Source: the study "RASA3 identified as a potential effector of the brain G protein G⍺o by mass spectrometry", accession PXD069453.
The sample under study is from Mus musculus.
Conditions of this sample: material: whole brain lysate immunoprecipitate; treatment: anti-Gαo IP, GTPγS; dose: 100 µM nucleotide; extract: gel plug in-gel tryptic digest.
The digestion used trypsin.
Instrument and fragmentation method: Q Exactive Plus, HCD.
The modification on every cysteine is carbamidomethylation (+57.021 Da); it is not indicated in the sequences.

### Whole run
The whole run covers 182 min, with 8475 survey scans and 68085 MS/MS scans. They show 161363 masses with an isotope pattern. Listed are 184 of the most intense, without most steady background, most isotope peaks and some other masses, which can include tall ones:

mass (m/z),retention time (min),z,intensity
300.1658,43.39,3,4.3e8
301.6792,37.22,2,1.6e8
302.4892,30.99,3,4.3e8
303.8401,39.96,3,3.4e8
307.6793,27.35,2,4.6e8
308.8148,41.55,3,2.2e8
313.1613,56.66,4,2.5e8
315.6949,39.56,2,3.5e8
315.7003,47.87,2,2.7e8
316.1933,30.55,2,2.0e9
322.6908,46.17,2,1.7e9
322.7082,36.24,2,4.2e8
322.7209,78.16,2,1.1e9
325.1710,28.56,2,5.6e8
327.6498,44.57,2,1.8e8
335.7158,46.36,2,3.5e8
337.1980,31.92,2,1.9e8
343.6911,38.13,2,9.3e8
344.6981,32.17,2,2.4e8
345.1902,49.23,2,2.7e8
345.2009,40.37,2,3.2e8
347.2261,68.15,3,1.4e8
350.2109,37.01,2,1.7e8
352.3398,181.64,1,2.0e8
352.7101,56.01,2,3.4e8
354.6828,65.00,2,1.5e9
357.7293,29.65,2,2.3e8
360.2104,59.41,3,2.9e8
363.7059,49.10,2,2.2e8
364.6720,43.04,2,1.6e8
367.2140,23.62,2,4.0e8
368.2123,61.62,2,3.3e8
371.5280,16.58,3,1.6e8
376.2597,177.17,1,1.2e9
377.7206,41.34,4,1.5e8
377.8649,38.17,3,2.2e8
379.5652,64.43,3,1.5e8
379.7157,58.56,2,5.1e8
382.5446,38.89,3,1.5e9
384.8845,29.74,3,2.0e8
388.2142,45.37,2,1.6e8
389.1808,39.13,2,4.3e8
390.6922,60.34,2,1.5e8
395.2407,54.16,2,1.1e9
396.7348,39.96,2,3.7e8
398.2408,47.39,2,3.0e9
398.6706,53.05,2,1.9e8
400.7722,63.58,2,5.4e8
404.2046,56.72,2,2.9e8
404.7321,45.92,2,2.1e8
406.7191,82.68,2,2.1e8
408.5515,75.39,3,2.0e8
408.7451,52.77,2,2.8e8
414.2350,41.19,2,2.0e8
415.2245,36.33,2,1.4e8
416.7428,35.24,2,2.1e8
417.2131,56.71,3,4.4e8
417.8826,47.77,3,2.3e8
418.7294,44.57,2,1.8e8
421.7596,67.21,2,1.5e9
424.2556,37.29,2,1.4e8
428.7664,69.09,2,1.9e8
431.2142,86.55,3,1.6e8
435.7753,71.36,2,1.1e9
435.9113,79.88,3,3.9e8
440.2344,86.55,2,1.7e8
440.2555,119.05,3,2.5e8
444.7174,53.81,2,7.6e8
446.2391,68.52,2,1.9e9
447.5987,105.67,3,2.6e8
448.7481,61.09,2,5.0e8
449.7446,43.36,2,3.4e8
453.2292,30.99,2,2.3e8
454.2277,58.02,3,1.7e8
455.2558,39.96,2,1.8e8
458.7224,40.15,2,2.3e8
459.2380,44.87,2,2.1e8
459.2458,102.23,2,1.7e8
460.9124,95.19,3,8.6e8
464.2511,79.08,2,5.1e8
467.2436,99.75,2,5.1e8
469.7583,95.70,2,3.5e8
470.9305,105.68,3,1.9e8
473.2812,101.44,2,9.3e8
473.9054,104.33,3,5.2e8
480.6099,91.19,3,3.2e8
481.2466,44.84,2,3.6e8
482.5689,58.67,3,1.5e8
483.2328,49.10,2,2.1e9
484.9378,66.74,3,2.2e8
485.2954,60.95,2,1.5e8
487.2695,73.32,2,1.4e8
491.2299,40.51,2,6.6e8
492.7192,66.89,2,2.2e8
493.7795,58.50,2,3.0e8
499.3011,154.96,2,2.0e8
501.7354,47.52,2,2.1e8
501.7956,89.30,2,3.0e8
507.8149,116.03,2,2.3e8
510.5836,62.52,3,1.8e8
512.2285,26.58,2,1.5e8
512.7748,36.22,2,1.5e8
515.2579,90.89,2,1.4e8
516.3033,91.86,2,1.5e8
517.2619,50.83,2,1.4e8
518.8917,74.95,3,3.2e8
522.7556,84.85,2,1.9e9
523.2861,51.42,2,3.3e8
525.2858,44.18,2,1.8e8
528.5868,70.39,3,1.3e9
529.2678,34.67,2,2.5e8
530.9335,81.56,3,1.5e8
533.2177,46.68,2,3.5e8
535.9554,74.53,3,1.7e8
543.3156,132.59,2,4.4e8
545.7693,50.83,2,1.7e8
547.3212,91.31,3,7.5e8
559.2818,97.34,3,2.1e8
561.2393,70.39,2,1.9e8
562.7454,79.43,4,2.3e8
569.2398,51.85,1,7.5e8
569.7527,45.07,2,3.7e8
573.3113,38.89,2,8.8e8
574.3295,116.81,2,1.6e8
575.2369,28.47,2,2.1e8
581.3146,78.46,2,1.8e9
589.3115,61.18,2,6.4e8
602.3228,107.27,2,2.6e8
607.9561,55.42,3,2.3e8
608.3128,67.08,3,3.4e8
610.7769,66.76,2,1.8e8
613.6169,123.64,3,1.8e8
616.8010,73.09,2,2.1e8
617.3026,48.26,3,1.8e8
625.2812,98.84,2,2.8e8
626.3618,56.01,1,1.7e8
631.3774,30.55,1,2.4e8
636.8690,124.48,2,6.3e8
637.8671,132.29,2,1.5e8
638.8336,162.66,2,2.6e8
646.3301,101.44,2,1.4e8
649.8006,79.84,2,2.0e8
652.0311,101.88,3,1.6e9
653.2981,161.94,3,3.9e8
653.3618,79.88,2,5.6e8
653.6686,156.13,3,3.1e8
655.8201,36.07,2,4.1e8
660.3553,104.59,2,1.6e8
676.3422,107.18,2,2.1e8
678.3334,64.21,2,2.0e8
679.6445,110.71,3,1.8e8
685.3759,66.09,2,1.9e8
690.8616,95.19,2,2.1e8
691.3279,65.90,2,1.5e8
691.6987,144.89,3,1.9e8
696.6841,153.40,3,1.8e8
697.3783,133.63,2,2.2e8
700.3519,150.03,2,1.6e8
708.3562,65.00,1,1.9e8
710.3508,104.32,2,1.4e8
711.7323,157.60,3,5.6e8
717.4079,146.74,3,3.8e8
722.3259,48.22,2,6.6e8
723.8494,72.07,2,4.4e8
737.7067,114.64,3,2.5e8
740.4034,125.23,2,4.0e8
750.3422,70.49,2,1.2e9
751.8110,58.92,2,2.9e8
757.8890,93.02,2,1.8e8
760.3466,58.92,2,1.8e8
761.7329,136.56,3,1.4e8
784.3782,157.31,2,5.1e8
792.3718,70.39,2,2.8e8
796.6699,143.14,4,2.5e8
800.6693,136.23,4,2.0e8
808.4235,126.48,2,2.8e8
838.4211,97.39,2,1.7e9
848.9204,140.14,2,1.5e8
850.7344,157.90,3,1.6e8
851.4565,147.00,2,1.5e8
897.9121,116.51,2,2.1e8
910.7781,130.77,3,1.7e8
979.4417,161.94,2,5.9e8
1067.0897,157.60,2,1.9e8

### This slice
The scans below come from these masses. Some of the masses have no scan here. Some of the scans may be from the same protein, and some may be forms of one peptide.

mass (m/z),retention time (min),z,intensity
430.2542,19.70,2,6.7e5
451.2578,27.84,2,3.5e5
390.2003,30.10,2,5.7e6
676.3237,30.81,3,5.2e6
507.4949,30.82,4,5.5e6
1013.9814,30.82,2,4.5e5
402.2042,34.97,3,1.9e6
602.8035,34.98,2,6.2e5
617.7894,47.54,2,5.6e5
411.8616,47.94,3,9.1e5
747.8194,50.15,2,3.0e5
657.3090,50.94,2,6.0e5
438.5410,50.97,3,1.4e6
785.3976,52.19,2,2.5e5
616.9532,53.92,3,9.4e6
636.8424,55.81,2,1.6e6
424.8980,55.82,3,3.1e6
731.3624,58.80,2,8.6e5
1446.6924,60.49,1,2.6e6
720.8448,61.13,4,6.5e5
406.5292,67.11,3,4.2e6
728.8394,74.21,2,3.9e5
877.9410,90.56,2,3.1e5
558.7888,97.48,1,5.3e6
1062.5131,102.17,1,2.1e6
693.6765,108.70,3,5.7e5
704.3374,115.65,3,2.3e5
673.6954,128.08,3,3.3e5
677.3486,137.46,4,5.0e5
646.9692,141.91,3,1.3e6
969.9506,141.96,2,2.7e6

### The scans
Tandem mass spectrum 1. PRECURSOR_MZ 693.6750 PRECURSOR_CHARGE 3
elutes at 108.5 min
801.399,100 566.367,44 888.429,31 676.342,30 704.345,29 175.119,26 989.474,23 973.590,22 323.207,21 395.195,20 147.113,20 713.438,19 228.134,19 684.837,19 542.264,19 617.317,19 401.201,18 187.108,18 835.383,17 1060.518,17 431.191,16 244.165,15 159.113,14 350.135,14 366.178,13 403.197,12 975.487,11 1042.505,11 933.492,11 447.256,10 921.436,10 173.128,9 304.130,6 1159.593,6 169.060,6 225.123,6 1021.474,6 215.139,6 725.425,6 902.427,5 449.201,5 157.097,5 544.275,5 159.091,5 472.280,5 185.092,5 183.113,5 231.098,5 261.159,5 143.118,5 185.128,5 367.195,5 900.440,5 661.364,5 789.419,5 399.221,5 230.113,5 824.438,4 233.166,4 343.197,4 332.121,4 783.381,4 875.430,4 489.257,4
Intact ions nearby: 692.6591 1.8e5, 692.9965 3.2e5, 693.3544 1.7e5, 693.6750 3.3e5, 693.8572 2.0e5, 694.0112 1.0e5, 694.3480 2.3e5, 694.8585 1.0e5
Best hit: EGYVLQTEVATSPSGAWQR, 99%
Ions assigned:
mz,ion
801.399,y7
888.429,y8
704.345,y6
175.119,y1
989.474,y9
617.317,y5
401.201,y7 2+
1060.518,y10
431.191,b4-H2O
350.135,b3
975.487,y18 2+
1042.505,y10-H2O
1159.593,y11
169.060,b2-H2O
902.427,b8-H2O
449.201,b4
157.097,SP-CO internal
544.275,b5-H2O
159.091,imm. W
185.092,SP internal
231.098,TE internal
230.113,QT internal
343.197,LQT internal
332.121,b3-H2O
783.381,y7-H2O
489.257,y3

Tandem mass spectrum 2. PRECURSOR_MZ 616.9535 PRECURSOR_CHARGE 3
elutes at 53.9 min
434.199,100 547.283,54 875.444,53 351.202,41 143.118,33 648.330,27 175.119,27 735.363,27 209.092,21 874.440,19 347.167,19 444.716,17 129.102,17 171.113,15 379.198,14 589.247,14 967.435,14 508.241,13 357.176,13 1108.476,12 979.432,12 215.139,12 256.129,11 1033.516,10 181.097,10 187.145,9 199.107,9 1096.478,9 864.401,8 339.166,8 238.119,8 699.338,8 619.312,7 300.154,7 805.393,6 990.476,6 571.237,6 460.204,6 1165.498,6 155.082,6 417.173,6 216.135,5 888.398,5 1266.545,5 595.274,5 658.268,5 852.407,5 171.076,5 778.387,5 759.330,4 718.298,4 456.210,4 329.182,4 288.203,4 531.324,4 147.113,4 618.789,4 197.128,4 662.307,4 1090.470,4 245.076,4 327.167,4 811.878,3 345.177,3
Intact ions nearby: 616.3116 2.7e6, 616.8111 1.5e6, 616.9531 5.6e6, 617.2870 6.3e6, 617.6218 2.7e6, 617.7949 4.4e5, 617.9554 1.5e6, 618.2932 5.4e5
Best hit: EPGLESKEDESTISGDR, 99%
Ions assigned:
mz,ion
434.199,y4
547.283,y5
143.118,GL-CO internal
648.330,y6
175.119,y1
735.363,y7
209.092,b2-H2O
347.167,y3
171.113,GL internal
379.198,b4-H2O
967.435,b9-H2O
508.241,b5-H2O
1108.476,y10
979.432,y9
215.139,TI internal
256.129,a3
187.145,TI-CO internal
199.107,a2
1096.478,b10-H2O
864.401,y8
300.154,GLE internal
460.204,SKED internal
155.082,PG internal
417.173,y4-NH3
216.135,SK internal
595.274,b6-H2O
852.407,b8-H2O
618.789,y11 2+
197.128,TI-H2O internal
662.307,y12 2+
1090.470,y10-H2O
245.076,ED internal
327.167,ESK-H2O internal
811.878,y15 2+
345.177,ESK internal

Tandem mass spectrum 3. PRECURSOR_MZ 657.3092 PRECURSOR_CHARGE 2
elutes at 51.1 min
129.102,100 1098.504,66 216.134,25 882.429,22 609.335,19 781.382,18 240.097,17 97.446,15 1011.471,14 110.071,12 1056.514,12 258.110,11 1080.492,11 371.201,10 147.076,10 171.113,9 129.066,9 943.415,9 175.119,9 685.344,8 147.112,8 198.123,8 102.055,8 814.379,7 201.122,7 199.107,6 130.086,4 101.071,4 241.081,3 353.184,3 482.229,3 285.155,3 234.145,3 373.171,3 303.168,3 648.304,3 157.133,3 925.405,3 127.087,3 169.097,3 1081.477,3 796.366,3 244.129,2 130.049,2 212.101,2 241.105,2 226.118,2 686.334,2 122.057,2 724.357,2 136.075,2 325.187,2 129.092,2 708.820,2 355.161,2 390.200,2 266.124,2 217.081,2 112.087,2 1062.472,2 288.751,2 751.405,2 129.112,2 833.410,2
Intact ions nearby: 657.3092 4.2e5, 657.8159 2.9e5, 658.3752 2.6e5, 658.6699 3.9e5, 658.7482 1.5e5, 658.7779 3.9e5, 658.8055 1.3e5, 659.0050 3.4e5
Best hit: EQLEEWQHSK, 99%
Ions assigned:
mz,ion
129.102,y1-H2O
216.134,y2-H2O
240.097,b2-H2O
110.071,imm. H
1056.514,y8
258.110,b2
1080.492,b8
371.201,y3
943.415,b7
685.344,y5
147.112,y1
102.055,a1
814.379,y6
130.086,y1-NH3
101.071,imm. Q
241.081,b2-NH3
353.184,b3-H2O
482.229,b4-H2O
234.145,y2
648.304,parent-H2O 2+
925.405,b7-H2O
796.366,y6-H2O
1062.472,b8-H2O

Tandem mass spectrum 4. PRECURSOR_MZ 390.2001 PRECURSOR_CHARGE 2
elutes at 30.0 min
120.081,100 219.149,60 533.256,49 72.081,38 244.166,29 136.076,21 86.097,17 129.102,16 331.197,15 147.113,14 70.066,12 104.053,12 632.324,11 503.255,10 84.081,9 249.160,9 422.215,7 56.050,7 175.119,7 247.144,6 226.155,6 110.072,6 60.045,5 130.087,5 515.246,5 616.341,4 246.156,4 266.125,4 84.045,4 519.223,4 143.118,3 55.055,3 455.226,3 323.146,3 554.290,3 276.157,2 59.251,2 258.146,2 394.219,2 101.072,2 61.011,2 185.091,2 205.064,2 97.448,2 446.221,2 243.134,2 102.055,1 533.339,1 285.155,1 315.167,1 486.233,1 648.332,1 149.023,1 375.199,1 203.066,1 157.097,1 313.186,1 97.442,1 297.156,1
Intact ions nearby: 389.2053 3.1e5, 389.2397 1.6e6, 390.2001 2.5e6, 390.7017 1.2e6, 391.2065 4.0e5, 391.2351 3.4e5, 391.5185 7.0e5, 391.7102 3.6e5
Best hit: FVSDSPK, 99%
Ions assigned:
mz,ion
120.081,imm. F
219.149,a2
533.256,y5
72.081,imm. V
244.166,y2
129.102,y1-H2O
331.197,y3
147.113,y1
70.066,imm. P
632.324,y6
84.081,imm. K-NH3
247.144,b2
226.155,y2-H2O
60.045,imm. S
130.087,y1-NH3
515.246,y5-H2O
185.091,SP internal
446.221,y4
203.066,SD internal
157.097,SP-CO internal
313.186,y3-H2O

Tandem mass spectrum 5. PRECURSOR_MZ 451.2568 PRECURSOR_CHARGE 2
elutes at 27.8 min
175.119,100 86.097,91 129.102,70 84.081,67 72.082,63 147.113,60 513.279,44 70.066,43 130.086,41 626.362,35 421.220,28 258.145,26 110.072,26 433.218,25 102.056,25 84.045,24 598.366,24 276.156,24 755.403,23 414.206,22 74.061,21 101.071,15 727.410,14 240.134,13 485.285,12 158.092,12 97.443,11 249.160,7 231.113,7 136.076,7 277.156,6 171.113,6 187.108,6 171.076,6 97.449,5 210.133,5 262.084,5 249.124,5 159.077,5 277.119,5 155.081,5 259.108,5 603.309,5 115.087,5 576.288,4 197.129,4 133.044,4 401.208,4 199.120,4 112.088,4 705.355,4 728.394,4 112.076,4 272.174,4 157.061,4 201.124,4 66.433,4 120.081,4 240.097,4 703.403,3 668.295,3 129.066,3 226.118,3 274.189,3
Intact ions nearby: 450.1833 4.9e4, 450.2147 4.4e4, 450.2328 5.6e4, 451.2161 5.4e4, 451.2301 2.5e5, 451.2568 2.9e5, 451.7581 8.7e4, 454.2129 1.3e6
Best hit: (+42.01)-RSQVIEK, 80%
Ions assigned:
mz,ion
86.097,imm. L/I
129.102,y1-H2O
84.081,imm. K-NH3
72.082,imm. V
147.113,y1
513.279,b4
130.086,y1-NH3
626.362,b5
258.145,y2-H2O
102.056,imm. E
84.045,imm. E-H2O
598.366,y5-H2O
276.156,y2
755.403,b6
414.206,b3
101.071,imm. Q
727.410,a6
485.285,a4
199.120,b1
112.088,imm. R-NH3
703.403,y6

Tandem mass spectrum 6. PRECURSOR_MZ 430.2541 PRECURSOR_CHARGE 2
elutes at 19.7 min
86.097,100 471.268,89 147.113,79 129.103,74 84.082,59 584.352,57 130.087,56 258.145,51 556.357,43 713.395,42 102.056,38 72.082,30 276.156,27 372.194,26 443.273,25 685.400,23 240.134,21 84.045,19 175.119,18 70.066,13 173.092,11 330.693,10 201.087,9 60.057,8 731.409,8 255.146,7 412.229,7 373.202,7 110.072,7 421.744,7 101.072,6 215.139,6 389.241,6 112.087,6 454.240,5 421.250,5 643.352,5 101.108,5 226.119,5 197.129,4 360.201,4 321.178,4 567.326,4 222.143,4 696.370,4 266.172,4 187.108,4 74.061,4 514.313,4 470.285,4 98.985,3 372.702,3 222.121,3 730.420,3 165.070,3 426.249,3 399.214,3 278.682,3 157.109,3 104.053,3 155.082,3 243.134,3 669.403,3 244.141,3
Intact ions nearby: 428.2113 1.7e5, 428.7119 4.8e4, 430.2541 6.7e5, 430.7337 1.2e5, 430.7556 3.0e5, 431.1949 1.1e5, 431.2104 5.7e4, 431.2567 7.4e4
Best hit: RSQVIEK, 99%
Ions assigned:
mz,ion
86.097,imm. L/I
471.268,b4
147.113,y1
129.103,y1-H2O
84.082,imm. K-NH3
584.352,b5
130.087,y1-NH3
258.145,y2-H2O
556.357,a5
713.395,b6
102.056,imm. E
72.082,imm. V
276.156,y2
443.273,a4
685.400,a6
84.045,imm. E-H2O
421.744,parent-NH3 2+
101.072,imm. Q
215.139,IE-CO internal
389.241,y3
112.087,imm. R-NH3
454.240,b4-NH3
421.250,parent-H2O 2+
101.108,imm. K
567.326,b5-NH3
696.370,b6-NH3
243.134,IE internal
244.141,b2

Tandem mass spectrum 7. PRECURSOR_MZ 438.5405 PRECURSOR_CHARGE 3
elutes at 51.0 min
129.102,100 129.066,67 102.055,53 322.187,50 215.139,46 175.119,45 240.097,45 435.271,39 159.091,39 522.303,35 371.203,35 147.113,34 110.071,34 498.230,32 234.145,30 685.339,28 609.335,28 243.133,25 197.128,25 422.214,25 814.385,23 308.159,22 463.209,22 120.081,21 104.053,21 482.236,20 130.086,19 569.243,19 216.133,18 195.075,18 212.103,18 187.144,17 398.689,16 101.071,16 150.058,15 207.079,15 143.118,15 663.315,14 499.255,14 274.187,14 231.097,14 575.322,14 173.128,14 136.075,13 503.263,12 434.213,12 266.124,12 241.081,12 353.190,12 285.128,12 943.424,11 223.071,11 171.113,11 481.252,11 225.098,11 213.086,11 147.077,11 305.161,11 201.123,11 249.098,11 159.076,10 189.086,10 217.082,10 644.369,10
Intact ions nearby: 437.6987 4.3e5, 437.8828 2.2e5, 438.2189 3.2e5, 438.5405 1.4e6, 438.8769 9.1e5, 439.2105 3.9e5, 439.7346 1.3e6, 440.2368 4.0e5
The same neutral mass as scan 3, in a different charge state and at about the same time. Shared peaks include that scan's b7, y1, y2, y3, y5 and y6.
Best hit: EQLEEWQHSK, 99%
Ions assigned:
mz,ion
129.102,y1-H2O
102.055,a1
240.097,b2-H2O
159.091,imm. W
371.203,y3
147.113,y1
110.071,imm. H
234.145,y2
685.339,y5
814.385,y6
463.209,y7-H2O 2+
482.236,y4-NH3
130.086,y1-NH3
216.133,y2-H2O
398.689,y6-H2O 2+
101.071,imm. Q
499.255,y4
241.081,b2-NH3
353.190,y3-H2O
943.424,b7
481.252,y4-H2O

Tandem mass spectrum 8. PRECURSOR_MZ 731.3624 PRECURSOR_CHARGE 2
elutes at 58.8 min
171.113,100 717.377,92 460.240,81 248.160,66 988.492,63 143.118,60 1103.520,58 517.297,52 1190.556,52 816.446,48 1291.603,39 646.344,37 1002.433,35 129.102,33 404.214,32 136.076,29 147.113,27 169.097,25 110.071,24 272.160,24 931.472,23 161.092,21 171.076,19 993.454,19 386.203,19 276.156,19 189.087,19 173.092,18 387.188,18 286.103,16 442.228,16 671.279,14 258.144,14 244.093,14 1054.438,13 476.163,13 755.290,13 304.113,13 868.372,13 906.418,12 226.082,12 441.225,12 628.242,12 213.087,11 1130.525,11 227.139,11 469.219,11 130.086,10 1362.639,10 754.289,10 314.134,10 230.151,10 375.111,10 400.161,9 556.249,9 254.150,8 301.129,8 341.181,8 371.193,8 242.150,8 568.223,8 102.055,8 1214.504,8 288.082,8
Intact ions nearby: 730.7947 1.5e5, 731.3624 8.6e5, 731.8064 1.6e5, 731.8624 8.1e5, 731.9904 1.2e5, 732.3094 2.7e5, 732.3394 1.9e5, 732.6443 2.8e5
Best hit: VATSDGDVAELQEK, 90%
Ions assigned:
mz,ion
171.113,b2
717.377,y6
988.492,y9
143.118,a2
1103.520,y10
517.297,y4
1190.556,y11
816.446,y7
1291.603,y12
646.344,y5
129.102,y1-H2O
404.214,y3
147.113,y1
272.160,b3
931.472,y8
161.092,TS-CO internal
171.076,TS-H2O internal
386.203,y3-H2O
276.156,y2
189.087,TS internal
173.092,AT internal
387.188,y3-NH3
286.103,TSD-H2O internal
442.228,AELQ internal
258.144,y2-H2O
304.113,TSD internal
130.086,y1-NH3
1362.639,y13
375.111,SDGD internal
254.150,b3-H2O
341.181,b4-H2O
371.193,ELQ internal
242.150,LQ internal
102.055,imm. E
288.082,DGD internal

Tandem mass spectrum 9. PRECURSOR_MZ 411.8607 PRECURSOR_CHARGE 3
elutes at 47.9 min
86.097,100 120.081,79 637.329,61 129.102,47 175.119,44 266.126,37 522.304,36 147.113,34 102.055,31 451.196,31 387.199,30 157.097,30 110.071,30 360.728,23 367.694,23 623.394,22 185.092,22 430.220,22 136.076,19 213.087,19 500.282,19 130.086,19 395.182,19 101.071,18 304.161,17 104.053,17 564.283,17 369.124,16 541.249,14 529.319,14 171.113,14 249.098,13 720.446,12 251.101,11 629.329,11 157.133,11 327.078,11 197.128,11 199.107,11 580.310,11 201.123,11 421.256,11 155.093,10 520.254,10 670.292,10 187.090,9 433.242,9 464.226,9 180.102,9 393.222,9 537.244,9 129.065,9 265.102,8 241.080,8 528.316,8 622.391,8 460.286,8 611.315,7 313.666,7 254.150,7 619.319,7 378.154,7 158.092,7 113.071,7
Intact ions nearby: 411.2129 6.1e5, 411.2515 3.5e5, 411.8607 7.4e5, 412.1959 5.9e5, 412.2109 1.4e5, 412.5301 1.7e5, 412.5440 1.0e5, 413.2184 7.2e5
Best hit: HQFQELM(+15.99)ER, 99%
Ions assigned:
mz,ion
86.097,imm. L/I
120.081,imm. F
175.119,y1
266.126,b2
102.055,imm. E
451.196,y3
387.199,y3-CH4SO
110.071,imm. H
500.282,y4-CH4SO
395.182,b3-H2O
101.071,imm. Q
304.161,y2
104.053,imm. M
564.283,y4
541.249,b4
249.098,b2-NH3
629.329,y5-CH4SO
670.292,b5
158.092,y1-NH3

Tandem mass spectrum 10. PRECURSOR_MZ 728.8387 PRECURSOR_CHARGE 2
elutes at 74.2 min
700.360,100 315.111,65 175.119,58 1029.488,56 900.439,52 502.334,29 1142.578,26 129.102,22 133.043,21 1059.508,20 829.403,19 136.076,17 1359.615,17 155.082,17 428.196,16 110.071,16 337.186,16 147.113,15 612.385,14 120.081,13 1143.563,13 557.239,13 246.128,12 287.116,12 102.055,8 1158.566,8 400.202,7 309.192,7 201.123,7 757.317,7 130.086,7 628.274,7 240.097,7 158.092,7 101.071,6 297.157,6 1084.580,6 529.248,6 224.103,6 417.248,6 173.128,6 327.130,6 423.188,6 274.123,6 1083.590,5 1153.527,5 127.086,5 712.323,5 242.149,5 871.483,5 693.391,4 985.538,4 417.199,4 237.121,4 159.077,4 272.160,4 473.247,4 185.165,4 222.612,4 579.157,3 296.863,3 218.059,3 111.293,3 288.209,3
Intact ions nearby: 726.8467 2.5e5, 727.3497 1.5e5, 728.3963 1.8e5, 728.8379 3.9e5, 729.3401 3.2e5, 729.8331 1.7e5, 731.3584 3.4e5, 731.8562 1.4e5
Best hit: PGCLEAEPGELER, 99%
Ions assigned:
mz,ion
700.360,y6
315.111,b3
175.119,y1
1029.488,y9
900.439,y8
1142.578,y10
133.043,imm. C(cam)
829.403,y7
1359.615,y12
155.082,b2
428.196,b4
557.239,b5
246.128,CL-CO internal
287.116,a3
102.055,imm. E
400.202,a4
757.317,b7
628.274,b6
158.092,y1-NH3
417.248,y3
274.123,CL internal
1153.527,b11
127.086,a2
218.059,GC internal

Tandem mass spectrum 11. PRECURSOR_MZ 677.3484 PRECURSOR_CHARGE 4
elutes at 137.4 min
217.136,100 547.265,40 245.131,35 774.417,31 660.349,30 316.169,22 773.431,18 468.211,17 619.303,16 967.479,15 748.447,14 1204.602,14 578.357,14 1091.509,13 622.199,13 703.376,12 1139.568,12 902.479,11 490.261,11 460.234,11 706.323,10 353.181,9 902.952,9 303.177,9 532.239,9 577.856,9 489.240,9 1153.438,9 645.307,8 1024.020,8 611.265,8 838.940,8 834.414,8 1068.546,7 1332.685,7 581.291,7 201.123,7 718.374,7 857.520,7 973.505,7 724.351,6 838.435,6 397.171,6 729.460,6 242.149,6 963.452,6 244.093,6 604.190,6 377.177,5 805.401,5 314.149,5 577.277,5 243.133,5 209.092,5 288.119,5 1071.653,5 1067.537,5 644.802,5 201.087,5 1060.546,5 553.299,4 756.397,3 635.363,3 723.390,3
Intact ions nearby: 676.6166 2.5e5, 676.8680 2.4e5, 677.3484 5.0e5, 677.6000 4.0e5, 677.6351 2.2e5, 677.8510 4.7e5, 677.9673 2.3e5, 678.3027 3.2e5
Best hit: MIALGSSLEETEIKLQEKEECLR, 99%
Ions assigned:
mz,ion
217.136,a2
245.131,b2
660.349,b7
316.169,b3
773.431,b8
967.479,y15 2+
1204.602,y9
1091.509,y8
1139.568,y19 2+
902.479,b9
706.323,y5
902.952,y14 2+
1024.020,y16 2+
838.940,y13 2+ 13C
834.414,y6
1332.685,y10
201.123,SL internal
838.435,y13 2+
242.149,LQ internal
963.452,y7
577.277,y4
243.133,LE internal
1067.537,y17 2+
723.390,y11 2+

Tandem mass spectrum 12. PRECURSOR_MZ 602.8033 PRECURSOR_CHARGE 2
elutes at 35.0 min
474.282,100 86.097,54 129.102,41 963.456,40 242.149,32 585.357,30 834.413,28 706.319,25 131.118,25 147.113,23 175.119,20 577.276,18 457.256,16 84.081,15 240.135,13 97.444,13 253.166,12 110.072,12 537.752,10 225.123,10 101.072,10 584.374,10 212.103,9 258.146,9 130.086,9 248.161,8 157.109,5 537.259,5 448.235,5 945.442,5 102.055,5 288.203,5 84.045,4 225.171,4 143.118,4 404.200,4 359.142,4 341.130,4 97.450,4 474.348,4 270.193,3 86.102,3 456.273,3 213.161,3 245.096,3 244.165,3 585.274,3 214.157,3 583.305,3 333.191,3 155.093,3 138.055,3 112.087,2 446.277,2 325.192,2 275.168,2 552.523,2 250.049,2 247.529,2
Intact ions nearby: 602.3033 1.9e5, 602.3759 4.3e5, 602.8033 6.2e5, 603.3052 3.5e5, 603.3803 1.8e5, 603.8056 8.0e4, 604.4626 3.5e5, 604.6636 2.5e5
Compared with scan 11, the neutral mass is about 1501.77 Da lighter. Shared peaks include that scan's y4, y5, y6 and y7.
Best hit: LQEKEECLR, 99%
Ions assigned:
mz,ion
86.097,imm. L/I
963.456,y7
242.149,b2
834.413,y6
706.319,y5
175.119,y1
577.276,y4
84.081,imm. K-NH3
537.752,y8-NH3 2+
225.123,b2-NH3
101.072,imm. Q
157.109,y1-H2O
537.259,y8-H2O 2+
448.235,y3
945.442,y7-H2O
102.055,imm. E
288.203,y2
84.045,imm. E-H2O
270.193,y2-H2O
214.157,a2
112.087,imm. R-NH3

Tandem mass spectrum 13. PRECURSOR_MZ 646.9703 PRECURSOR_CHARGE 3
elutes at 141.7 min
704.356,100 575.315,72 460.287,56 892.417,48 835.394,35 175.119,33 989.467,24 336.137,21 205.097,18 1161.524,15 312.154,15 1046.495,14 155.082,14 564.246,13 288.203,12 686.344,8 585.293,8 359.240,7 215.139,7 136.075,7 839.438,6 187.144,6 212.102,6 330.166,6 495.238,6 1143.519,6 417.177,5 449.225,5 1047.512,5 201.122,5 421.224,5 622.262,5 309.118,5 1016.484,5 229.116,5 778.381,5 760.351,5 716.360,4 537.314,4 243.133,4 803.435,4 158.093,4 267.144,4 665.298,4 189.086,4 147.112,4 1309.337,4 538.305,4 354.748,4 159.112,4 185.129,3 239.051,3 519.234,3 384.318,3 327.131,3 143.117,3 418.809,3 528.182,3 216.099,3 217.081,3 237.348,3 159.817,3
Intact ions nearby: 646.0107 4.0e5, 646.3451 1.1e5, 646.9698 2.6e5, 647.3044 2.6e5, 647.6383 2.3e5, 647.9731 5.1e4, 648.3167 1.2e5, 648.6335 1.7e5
Best hit: FGMLDTIDGPGMEDTALR, 99%
Ions assigned:
mz,ion
704.356,y6
575.315,y5
460.287,y4
892.417,y8
835.394,y7
175.119,y1
989.467,y9
336.137,b3
205.097,b2
1161.524,y11
312.154,LDT-H2O internal
1046.495,y10
155.082,GP internal
564.246,b5
288.203,y2
686.344,y6-H2O
359.240,y3
215.139,TI internal
187.144,TI-CO internal
212.102,GPG internal
330.166,LDT internal
495.238,y9 2+
1143.519,y11-H2O
417.177,GMLD internal
449.225,b4
201.122,LD-CO internal
421.224,a4
229.116,LD internal
778.381,b7
158.093,y1-NH3
665.298,b6
189.086,DT-CO internal
185.129,AL internal
327.131,DGPG internal
217.081,DT internal

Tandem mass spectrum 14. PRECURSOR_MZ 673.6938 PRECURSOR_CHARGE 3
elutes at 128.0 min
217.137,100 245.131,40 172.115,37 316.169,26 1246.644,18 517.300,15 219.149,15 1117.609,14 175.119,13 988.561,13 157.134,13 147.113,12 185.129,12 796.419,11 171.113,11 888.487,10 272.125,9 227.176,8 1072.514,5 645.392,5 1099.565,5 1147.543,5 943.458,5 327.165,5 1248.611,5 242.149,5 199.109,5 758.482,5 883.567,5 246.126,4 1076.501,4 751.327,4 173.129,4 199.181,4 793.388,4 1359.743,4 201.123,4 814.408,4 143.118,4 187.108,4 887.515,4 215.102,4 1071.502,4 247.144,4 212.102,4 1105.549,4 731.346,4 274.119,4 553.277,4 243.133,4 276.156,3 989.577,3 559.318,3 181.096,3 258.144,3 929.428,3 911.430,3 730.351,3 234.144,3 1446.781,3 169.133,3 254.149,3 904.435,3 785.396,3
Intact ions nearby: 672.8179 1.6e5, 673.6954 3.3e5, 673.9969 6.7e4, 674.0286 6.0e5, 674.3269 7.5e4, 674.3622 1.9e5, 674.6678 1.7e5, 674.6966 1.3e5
Compared with scan 11, this peptide measures about 687.30 Da lighter. Shared peaks include scan 11's b2 and b3. Shifted by that mass: that scan's y6 to 147.113 (y1 here), y9 to 517.300 (y4 here), y10 to 645.392 (y5 here).
Best hit: MIALGSSLEETEIKLQEK, 99%
Ions assigned:
mz,ion
217.137,a2
245.131,b2
316.169,b3
1246.644,y10
517.300,y4
1117.609,y9
988.561,y8
157.134,IA-CO internal
147.113,y1
185.129,IA internal
171.113,LG internal
645.392,y5
242.149,LQ internal
758.482,y6
173.129,SL-CO internal
1359.743,y11
201.123,SL internal
143.118,LG-CO internal
887.515,y7
243.133,LE internal
276.156,y2
559.318,y9 2+
258.144,y2-H2O
1446.781,y12

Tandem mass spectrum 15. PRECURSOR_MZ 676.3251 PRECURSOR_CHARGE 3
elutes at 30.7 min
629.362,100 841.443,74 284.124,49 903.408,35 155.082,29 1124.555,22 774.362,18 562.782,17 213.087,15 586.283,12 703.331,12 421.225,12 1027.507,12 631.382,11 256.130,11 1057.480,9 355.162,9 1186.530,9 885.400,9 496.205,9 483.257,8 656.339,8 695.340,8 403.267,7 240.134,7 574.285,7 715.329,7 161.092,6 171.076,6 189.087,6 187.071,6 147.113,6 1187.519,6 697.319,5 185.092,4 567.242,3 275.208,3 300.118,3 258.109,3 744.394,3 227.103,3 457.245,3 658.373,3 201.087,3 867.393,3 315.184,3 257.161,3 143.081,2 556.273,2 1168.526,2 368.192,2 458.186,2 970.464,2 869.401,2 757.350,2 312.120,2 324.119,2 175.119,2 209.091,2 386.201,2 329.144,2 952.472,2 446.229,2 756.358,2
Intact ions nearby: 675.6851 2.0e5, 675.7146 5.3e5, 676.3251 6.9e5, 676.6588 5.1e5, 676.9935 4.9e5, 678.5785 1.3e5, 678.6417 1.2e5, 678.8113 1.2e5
Best hit: STEKQEAEPGEPDPEQKK, 99%
Ions assigned:
mz,ion
629.362,y5
841.443,y7
284.124,EPG internal
903.408,b8
155.082,PG internal
1124.555,y10
774.362,b7
562.782,y10 2+
213.087,PD internal
703.331,b6
421.225,y7 2+
1027.507,y9
1057.480,b10
355.162,PEQ internal
1186.530,b11
885.400,b8-H2O
496.205,PGEPD internal
483.257,PEQK internal
695.340,PDPEQK internal
403.267,y3
574.285,b5
161.092,a2
171.076,b2-H2O
189.087,b2
187.071,GE internal
147.113,y1
185.092,PD-CO internal
567.242,PDPEQ internal
275.208,y2
300.118,b3-H2O
258.109,QE internal
744.394,y6
227.103,EP internal
457.245,KQEA internal
201.087,EA internal
315.184,y5 2+
257.161,KQ internal
556.273,b5-H2O
1168.526,b11-H2O
368.192,EKQ-H2O internal
458.186,QEAE internal
970.464,y17 2+
209.091,EP-H2O internal
386.201,EKQ internal
329.144,QEA internal
952.472,y8-H2O
446.229,b4
756.358,b7-H2O

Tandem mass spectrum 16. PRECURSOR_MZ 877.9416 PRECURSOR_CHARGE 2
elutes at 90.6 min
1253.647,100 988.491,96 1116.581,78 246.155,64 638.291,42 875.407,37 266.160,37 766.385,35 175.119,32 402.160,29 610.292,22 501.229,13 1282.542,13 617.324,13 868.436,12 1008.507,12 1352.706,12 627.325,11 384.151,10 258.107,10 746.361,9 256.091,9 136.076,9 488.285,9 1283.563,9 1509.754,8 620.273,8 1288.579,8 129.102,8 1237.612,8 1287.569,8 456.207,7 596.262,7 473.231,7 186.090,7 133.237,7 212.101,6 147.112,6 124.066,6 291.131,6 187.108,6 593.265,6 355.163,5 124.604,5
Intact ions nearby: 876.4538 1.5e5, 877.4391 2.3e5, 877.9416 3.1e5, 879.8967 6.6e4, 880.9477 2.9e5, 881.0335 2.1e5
Best hit: GSEQVHKLEEELEAR with an M+1 precursor, 99%
Ions assigned:
mz,ion
1253.647,y10
988.491,y8
1116.581,y9
246.155,y2
638.291,b6
875.407,y7
266.160,HK internal
766.385,b7
175.119,y1
402.160,b4
610.292,a6
501.229,b5
617.324,y5
868.436,parent-H2O 2+
1008.507,b9
1352.706,y11
627.325,y10 2+
384.151,b4-H2O
258.107,EQ internal
746.361,y6
256.091,b3-H2O
488.285,y4
620.273,b6-H2O
473.231,a5

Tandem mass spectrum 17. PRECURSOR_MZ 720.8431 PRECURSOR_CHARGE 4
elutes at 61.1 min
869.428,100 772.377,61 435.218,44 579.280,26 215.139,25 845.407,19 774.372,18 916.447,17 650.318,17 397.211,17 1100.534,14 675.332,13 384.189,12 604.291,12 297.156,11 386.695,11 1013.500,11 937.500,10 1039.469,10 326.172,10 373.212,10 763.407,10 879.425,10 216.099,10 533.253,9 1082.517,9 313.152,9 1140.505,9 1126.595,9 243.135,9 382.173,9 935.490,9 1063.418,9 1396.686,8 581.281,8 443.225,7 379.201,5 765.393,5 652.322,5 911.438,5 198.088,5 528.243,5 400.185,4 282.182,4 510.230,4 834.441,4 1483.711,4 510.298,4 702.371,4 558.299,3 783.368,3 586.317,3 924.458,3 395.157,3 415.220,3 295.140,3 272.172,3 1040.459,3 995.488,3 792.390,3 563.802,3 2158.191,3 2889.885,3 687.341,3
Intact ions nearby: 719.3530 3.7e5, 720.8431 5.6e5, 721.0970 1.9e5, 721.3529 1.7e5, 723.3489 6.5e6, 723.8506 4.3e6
Best hit: AKDQPDGTSLSPAQSPSQ(+0.98)SQPPAACTPR, 30%; AKDQPDGTSLSPAQSPSQSQPPAACTPR with an M+1 precursor, 30%; AKDQPDGTSLSPAQSPSQSQ(+0.98)PPAACTPR, 25%; AKDQPDGTSLSPAQ(+0.98)SPSQSQPPAACTPR, 5%
Ions assigned (first sequence):
mz,ion
869.428,y8
772.377,y7
435.218,y8 2+
1100.534,b11
675.332,y6
384.189,SPAQ internal
604.291,y5
297.156,b3-H2O
386.695,y7 2+
1013.500,b10
373.212,y3
216.099,QS internal
533.253,y4
1082.517,b11-H2O
313.152,QSP internal
1396.686,b14
443.225,b4
198.088,QS-H2O internal
400.185,QSPS internal
1483.711,b15
295.140,QSP-H2O internal
272.172,y2
995.488,b10-H2O

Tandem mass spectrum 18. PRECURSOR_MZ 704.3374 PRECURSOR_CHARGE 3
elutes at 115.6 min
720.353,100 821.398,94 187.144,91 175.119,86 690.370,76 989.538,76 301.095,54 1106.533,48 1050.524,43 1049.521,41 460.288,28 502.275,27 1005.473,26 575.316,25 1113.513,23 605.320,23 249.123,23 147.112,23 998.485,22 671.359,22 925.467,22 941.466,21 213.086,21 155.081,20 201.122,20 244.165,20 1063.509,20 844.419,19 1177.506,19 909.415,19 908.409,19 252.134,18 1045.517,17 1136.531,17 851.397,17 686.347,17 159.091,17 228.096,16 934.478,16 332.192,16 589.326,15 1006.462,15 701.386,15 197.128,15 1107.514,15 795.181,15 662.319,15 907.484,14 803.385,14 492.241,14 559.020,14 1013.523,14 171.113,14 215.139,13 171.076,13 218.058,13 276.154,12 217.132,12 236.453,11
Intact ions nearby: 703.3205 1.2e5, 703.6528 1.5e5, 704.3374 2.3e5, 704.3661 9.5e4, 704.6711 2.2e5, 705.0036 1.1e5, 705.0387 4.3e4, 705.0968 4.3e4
Against scan 13, the neutral mass is about 172.10 Da heavier. Shared peaks include that scan's y1, y4 and y5.
Best hit: RFGMLDTIDGPGM(+15.99)EDTALR, 99%
Ions assigned:
mz,ion
720.353,b6
821.398,b7
175.119,y1
1106.533,b10
1050.524,b9 13C
1049.521,b9
460.288,y4
1005.473,y9
575.316,y5
1113.513,y11-CH4SO
605.320,b5
998.485,y10-CH4SO
941.466,y9-CH4SO
844.419,y8-CH4SO
1177.506,y11
909.415,y8 13C
908.409,y8
851.397,y7
686.347,y6-H2O
934.478,b8
803.385,b7-H2O
492.241,b4

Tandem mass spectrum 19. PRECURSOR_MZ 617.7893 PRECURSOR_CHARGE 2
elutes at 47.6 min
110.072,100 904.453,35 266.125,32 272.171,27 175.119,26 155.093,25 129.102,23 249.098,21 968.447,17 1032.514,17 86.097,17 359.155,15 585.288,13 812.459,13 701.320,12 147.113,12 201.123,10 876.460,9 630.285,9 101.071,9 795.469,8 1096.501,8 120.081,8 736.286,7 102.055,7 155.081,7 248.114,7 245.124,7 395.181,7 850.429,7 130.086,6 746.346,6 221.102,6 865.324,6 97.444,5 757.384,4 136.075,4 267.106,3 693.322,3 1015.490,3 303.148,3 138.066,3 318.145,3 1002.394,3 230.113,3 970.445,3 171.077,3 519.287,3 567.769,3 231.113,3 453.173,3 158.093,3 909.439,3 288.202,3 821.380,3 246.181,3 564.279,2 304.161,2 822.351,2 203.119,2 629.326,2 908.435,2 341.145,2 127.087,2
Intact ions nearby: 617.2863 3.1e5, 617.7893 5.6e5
Best hit: HQFQELM(+15.99)ER with an M+1 precursor, 99%
Ions assigned:
mz,ion
110.072,imm. H
904.453,y7-CH4SO
266.125,b2
175.119,y1
249.098,b2-NH3
968.447,y7
1032.514,y8-CH4SO
86.097,imm. L/I
585.288,parent-CH4SO 2+
101.071,imm. Q
1096.501,y8
120.081,imm. F
102.055,imm. E
248.114,b2-H2O
395.181,b3-H2O
757.384,y6-CH4SO
693.322,y5
158.093,y1-NH3
821.380,y6
564.279,y4
304.161,y2
629.326,y5-CH4SO

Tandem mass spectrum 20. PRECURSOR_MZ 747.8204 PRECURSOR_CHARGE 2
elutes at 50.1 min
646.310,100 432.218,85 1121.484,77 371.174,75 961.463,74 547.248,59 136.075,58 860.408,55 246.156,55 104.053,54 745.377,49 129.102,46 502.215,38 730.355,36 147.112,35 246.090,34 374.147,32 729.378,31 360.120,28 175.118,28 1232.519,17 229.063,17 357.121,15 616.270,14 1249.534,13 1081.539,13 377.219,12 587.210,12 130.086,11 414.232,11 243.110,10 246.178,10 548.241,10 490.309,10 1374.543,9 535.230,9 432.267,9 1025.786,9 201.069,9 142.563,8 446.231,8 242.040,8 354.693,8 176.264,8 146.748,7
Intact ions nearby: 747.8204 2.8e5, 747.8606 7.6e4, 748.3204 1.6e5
Best hit: MNQCTDVVDGEAR, 99%
Ions assigned:
mz,ion
646.310,y6
432.218,y4
1121.484,y10
961.463,y9
547.248,y5
860.408,y8
246.156,y2
104.053,imm. M
745.377,y7
246.090,b2
374.147,b3
175.118,y1
1232.519,y11-NH3
229.063,b2-NH3
357.121,b3-NH3
616.270,y11-H2O 2+
1249.534,y11
243.110,NQ internal

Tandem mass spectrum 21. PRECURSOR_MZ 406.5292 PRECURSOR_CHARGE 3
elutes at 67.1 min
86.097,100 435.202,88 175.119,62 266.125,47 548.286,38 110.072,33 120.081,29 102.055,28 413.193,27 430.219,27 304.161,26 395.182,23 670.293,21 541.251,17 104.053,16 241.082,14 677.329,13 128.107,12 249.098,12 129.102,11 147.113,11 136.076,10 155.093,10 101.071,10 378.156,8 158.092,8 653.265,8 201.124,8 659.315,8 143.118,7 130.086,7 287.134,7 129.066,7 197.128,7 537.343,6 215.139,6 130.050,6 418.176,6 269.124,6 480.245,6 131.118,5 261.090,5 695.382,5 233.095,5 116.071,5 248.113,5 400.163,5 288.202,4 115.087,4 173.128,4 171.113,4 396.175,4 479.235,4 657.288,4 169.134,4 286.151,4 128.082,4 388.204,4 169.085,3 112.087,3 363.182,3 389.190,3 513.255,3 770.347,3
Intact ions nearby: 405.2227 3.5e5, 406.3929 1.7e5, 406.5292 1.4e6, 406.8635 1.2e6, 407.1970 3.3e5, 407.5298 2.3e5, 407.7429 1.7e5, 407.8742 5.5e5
Compared with scan 9, the neutral mass is about 15.99 Da lighter. Recurring here: that scan's b2, b4, b5, y1 and y2. Moved by the same mass: scan 9's y3 to 435.202, y4 to 548.286.
Best hit: HQFQELMER, 99%
Ions assigned:
mz,ion
86.097,imm. L/I
435.202,y3
175.119,y1
266.125,b2
548.286,y4
110.072,imm. H
120.081,imm. F
102.055,imm. E
413.193,b3
304.161,y2
395.182,b3-H2O
670.293,b5
541.251,b4
104.053,imm. M
677.329,y5
249.098,b2-NH3
101.071,imm. Q
158.092,y1-NH3
653.265,b5-NH3
659.315,y5-H2O
287.134,y2-NH3
418.176,y3-NH3
261.090,ME internal
233.095,ME-CO internal
248.113,b2-H2O
286.151,y2-H2O
112.087,imm. R-NH3
513.255,a4

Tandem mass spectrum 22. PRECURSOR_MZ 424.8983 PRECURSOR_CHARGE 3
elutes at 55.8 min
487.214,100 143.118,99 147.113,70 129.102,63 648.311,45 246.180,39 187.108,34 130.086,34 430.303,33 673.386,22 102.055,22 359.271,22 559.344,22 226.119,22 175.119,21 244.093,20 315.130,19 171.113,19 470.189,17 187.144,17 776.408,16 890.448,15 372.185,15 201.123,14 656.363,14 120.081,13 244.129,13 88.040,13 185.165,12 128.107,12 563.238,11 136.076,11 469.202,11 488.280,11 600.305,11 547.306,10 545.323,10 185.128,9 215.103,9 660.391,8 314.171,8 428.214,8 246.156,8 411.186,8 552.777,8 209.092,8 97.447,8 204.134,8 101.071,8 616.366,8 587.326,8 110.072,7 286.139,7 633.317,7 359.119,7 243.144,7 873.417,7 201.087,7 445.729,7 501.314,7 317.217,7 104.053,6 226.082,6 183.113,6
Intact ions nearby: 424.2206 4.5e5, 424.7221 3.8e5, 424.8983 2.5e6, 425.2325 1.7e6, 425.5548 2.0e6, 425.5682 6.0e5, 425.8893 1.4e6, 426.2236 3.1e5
Best hit: KDQDLNEALVK, 99%
Ions assigned:
mz,ion
487.214,b4
147.113,y1
129.102,y1-H2O
246.180,y2
130.086,y1-NH3
430.303,y4
673.386,y6
102.055,imm. E
359.271,y3
559.344,y5
226.119,b2-H2O
315.130,NEA internal
470.189,b4-NH3
372.185,b3
656.363,y6-NH3
244.129,b2
88.040,imm. D
469.202,b4-H2O
600.305,b5
314.171,EAL internal
428.214,LNEA internal
101.071,imm. Q
359.119,DQD internal

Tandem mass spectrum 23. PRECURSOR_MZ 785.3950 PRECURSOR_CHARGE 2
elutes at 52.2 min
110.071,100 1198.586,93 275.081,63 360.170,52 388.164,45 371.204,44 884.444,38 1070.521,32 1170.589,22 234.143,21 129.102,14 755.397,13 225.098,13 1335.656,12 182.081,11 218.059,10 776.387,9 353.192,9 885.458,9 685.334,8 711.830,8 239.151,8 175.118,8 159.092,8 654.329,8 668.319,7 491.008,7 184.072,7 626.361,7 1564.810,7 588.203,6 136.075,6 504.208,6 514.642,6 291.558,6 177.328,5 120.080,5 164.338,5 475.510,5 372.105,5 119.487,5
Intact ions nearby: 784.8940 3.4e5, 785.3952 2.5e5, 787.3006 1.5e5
Best hit: VREQLEEWQHSK with an M+1 precursor, 99%
Ions assigned:
mz,ion
110.071,imm. H
1198.586,b9
371.204,y3
884.444,b7
1070.521,b8
1170.589,a9
234.143,y2
129.102,y1-H2O
755.397,b6
225.098,HS internal
1335.656,b10
776.387,parent-NH3 2+
353.192,y3-H2O
685.334,y5
711.830,b11 2+
239.151,b2-NH3
159.092,imm. W
668.319,b10 2+
626.361,b5

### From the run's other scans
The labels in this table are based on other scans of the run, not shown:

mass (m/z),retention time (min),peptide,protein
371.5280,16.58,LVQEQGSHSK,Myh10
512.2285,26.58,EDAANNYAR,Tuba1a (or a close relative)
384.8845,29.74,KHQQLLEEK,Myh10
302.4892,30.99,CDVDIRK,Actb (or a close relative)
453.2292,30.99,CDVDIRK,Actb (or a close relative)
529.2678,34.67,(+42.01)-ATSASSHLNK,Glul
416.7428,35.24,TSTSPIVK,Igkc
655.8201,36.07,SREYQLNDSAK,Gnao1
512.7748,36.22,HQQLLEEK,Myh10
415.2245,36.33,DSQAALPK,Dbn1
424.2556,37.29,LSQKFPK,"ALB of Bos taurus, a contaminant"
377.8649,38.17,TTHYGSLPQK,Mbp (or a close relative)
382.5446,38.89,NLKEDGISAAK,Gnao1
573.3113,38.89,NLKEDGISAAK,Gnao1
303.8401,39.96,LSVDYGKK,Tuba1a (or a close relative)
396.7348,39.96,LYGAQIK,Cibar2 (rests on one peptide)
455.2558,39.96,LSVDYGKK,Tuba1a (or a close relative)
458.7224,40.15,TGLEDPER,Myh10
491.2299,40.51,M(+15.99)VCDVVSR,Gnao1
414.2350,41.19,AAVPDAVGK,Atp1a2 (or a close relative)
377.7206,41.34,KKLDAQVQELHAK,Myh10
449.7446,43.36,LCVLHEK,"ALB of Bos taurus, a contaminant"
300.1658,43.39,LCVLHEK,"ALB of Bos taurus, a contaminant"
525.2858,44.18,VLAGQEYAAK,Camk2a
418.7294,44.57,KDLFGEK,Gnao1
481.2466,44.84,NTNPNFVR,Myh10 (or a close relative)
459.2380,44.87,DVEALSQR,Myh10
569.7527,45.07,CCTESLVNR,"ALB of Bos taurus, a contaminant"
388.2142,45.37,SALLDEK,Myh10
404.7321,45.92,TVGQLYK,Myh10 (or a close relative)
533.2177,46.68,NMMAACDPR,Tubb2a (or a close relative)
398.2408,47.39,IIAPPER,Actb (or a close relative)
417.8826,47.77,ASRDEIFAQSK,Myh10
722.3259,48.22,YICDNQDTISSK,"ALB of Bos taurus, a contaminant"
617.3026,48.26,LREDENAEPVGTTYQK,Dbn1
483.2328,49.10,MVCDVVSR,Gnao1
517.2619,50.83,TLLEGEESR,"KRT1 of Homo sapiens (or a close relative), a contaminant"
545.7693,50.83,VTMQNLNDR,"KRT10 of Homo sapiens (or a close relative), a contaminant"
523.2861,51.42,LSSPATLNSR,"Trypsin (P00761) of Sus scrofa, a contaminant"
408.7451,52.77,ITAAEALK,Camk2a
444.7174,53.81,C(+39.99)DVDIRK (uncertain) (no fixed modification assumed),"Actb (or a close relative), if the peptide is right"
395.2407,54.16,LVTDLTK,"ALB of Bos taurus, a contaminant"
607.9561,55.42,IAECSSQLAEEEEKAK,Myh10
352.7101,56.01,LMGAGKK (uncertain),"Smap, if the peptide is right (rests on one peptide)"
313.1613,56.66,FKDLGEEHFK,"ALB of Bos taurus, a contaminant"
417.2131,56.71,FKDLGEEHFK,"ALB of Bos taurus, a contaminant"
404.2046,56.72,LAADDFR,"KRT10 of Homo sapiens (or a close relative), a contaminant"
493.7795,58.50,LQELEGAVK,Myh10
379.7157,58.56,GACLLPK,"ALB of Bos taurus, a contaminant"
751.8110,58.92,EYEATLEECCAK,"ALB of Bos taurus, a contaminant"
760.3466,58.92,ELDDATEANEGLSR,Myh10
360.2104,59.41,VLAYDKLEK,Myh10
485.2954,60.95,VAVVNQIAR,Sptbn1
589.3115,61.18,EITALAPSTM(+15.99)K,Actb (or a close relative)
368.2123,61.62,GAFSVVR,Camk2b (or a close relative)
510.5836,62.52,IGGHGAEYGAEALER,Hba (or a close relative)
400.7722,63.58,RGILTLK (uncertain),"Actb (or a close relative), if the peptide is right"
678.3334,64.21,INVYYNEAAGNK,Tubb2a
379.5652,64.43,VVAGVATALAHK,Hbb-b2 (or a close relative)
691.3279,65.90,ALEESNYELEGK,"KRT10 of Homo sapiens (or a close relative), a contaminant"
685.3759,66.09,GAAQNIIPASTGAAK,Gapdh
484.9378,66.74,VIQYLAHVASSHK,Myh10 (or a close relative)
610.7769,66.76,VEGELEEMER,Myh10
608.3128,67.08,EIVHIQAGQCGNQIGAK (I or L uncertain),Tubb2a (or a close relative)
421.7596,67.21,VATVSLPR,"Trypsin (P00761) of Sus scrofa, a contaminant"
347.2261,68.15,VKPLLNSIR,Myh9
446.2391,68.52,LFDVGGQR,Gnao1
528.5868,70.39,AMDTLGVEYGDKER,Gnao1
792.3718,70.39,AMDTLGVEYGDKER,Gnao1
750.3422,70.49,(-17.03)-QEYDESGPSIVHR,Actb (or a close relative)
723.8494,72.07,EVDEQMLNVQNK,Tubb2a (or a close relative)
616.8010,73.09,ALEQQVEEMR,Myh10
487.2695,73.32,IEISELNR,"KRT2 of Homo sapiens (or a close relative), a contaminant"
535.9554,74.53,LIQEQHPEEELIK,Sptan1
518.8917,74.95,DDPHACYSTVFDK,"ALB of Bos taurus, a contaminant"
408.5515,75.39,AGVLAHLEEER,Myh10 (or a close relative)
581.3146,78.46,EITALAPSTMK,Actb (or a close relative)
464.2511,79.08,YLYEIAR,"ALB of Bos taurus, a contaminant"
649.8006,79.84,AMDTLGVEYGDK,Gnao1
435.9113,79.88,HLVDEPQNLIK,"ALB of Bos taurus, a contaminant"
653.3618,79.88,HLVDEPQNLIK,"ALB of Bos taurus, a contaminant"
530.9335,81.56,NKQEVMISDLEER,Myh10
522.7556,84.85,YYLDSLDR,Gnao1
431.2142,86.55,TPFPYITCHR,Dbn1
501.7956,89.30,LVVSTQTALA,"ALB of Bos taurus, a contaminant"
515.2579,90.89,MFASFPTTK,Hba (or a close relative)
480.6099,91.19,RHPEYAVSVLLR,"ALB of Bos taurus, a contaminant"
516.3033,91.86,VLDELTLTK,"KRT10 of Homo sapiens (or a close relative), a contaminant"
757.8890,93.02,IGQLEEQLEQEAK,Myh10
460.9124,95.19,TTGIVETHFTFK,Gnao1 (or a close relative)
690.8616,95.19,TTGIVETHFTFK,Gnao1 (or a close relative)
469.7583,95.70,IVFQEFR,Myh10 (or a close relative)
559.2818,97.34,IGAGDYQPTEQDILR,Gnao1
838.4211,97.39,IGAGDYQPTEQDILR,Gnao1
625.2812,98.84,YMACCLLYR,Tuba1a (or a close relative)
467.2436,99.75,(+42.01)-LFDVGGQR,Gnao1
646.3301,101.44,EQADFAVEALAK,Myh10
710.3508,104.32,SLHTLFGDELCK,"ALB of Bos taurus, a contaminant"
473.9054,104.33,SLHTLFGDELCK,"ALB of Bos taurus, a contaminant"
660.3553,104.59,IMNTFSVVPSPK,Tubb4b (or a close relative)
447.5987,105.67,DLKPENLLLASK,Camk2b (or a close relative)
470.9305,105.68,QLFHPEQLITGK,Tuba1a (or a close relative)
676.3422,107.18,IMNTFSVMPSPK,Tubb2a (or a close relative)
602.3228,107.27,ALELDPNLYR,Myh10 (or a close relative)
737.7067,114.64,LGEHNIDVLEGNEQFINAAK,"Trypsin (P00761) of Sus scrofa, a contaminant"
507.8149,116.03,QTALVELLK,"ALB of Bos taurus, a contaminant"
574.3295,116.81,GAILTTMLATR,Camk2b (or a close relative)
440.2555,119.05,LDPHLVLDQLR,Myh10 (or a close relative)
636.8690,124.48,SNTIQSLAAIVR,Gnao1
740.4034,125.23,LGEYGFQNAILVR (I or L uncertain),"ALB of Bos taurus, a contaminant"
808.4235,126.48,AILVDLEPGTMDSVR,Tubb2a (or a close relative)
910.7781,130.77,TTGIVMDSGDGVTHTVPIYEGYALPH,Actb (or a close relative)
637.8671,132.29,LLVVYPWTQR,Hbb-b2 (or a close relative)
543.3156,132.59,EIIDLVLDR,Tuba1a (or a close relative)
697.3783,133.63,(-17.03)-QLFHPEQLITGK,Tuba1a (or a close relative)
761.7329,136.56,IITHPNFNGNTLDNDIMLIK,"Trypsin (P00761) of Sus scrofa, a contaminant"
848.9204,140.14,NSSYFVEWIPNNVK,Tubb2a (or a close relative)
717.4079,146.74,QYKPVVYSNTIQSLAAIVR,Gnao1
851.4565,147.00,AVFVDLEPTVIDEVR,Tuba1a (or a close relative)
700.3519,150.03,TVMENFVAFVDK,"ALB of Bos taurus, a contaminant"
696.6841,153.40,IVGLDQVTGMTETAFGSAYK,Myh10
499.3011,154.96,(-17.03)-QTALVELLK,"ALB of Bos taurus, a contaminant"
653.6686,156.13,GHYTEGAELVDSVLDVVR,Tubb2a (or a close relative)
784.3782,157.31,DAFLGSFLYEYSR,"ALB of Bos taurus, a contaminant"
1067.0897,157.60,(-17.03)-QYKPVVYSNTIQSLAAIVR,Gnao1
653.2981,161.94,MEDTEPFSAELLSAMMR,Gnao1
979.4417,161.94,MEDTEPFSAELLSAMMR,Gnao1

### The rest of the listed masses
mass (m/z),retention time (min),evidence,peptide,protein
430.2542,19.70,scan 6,RSQVIEK,Mprip
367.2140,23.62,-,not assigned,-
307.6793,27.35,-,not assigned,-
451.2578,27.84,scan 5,(+42.01)-RSQVIEK (uncertain),"Mprip, if the peptide is right"
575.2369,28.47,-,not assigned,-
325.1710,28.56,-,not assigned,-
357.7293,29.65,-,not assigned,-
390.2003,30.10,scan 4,FVSDSPK,Mprip
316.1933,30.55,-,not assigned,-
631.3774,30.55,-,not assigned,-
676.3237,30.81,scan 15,STEKQEAEPGEPDPEQKK,Mprip
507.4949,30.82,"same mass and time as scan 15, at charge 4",STEKQEAEPGEPDPEQKK,Mprip
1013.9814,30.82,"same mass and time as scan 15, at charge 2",STEKQEAEPGEPDPEQKK,Mprip
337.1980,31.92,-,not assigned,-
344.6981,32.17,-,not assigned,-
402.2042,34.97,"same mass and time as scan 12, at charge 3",LQEKEECLR,Mprip
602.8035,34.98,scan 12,LQEKEECLR,Mprip
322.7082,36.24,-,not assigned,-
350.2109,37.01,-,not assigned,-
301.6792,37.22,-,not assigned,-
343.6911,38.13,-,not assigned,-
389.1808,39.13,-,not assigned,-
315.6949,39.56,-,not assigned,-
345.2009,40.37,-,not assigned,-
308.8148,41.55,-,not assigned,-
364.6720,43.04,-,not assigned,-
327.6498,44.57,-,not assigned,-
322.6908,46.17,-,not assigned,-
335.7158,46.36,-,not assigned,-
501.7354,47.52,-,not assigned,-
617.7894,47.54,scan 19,HQFQELM(+15.99)ER with an M+1 precursor,Mprip
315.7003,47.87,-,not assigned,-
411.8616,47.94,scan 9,HQFQELM(+15.99)ER,Mprip
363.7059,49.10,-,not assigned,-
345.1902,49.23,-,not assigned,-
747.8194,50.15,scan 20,MNQCTDVVDGEAR,Mprip
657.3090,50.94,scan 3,EQLEEWQHSK,Mprip
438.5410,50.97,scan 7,EQLEEWQHSK,Mprip
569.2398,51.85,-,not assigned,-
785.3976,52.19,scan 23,VREQLEEWQHSK with an M+1 precursor,Mprip
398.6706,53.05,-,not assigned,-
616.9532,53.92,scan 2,EPGLESKEDESTISGDR,Mprip
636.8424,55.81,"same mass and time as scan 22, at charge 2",KDQDLNEALVK,Mprip
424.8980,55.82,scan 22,KDQDLNEALVK,Mprip
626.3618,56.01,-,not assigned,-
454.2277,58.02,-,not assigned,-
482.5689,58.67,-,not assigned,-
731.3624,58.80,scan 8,VATSDGDVAELQEK,Mprip
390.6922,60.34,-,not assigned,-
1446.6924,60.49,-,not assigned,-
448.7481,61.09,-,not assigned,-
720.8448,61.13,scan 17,AKDQPDGTSLSPAQSPSQ(+0.98)SQPPAACTPR (uncertain),Mprip
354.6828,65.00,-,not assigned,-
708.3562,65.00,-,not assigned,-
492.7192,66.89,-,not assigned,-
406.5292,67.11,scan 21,HQFQELMER,Mprip
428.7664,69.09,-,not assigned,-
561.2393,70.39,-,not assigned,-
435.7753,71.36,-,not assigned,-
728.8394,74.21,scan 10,PGCLEAEPGELER,Mprip
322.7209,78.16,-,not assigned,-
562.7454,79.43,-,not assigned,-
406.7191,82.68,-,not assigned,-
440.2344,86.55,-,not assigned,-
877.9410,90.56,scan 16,GSEQVHKLEEELEAR with an M+1 precursor,Mprip
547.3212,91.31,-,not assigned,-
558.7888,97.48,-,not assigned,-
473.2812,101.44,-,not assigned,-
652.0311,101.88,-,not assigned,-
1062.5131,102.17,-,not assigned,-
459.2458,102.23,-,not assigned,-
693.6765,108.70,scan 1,EGYVLQTEVATSPSGAWQR,Mprip
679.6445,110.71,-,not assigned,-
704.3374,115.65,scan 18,RFGMLDTIDGPGM(+15.99)EDTALR,Mprip
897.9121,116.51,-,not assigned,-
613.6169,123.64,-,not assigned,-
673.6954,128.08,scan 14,MIALGSSLEETEIKLQEK,Mprip
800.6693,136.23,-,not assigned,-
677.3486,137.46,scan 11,MIALGSSLEETEIKLQEKEECLR,Mprip
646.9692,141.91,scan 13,FGMLDTIDGPGMEDTALR,Mprip
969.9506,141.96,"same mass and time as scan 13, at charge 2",FGMLDTIDGPGMEDTALR,Mprip
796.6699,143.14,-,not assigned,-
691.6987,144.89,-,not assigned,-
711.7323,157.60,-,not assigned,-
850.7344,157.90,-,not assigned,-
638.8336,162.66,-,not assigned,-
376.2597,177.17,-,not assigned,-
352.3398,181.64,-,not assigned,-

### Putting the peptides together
- Scans 1, 2, 3, 4, 6, 7, 8, 9, 10, 11, 12, 13, 14, 15, 16, 17, 18, 19, 20, 21, 22 and 23: 19 peptides of Myosin phosphatase Rho-interacting protein (Mprip, Q5SWZ5). These scans cover residues 100-112, 211-255, 300-306, 473-490, 533-545, 557-575, 679-697, 779-790, 920-934, 957-979, 1029-1062 and 1064-1070 of its 2269 residues. Scan 5 may belong here too.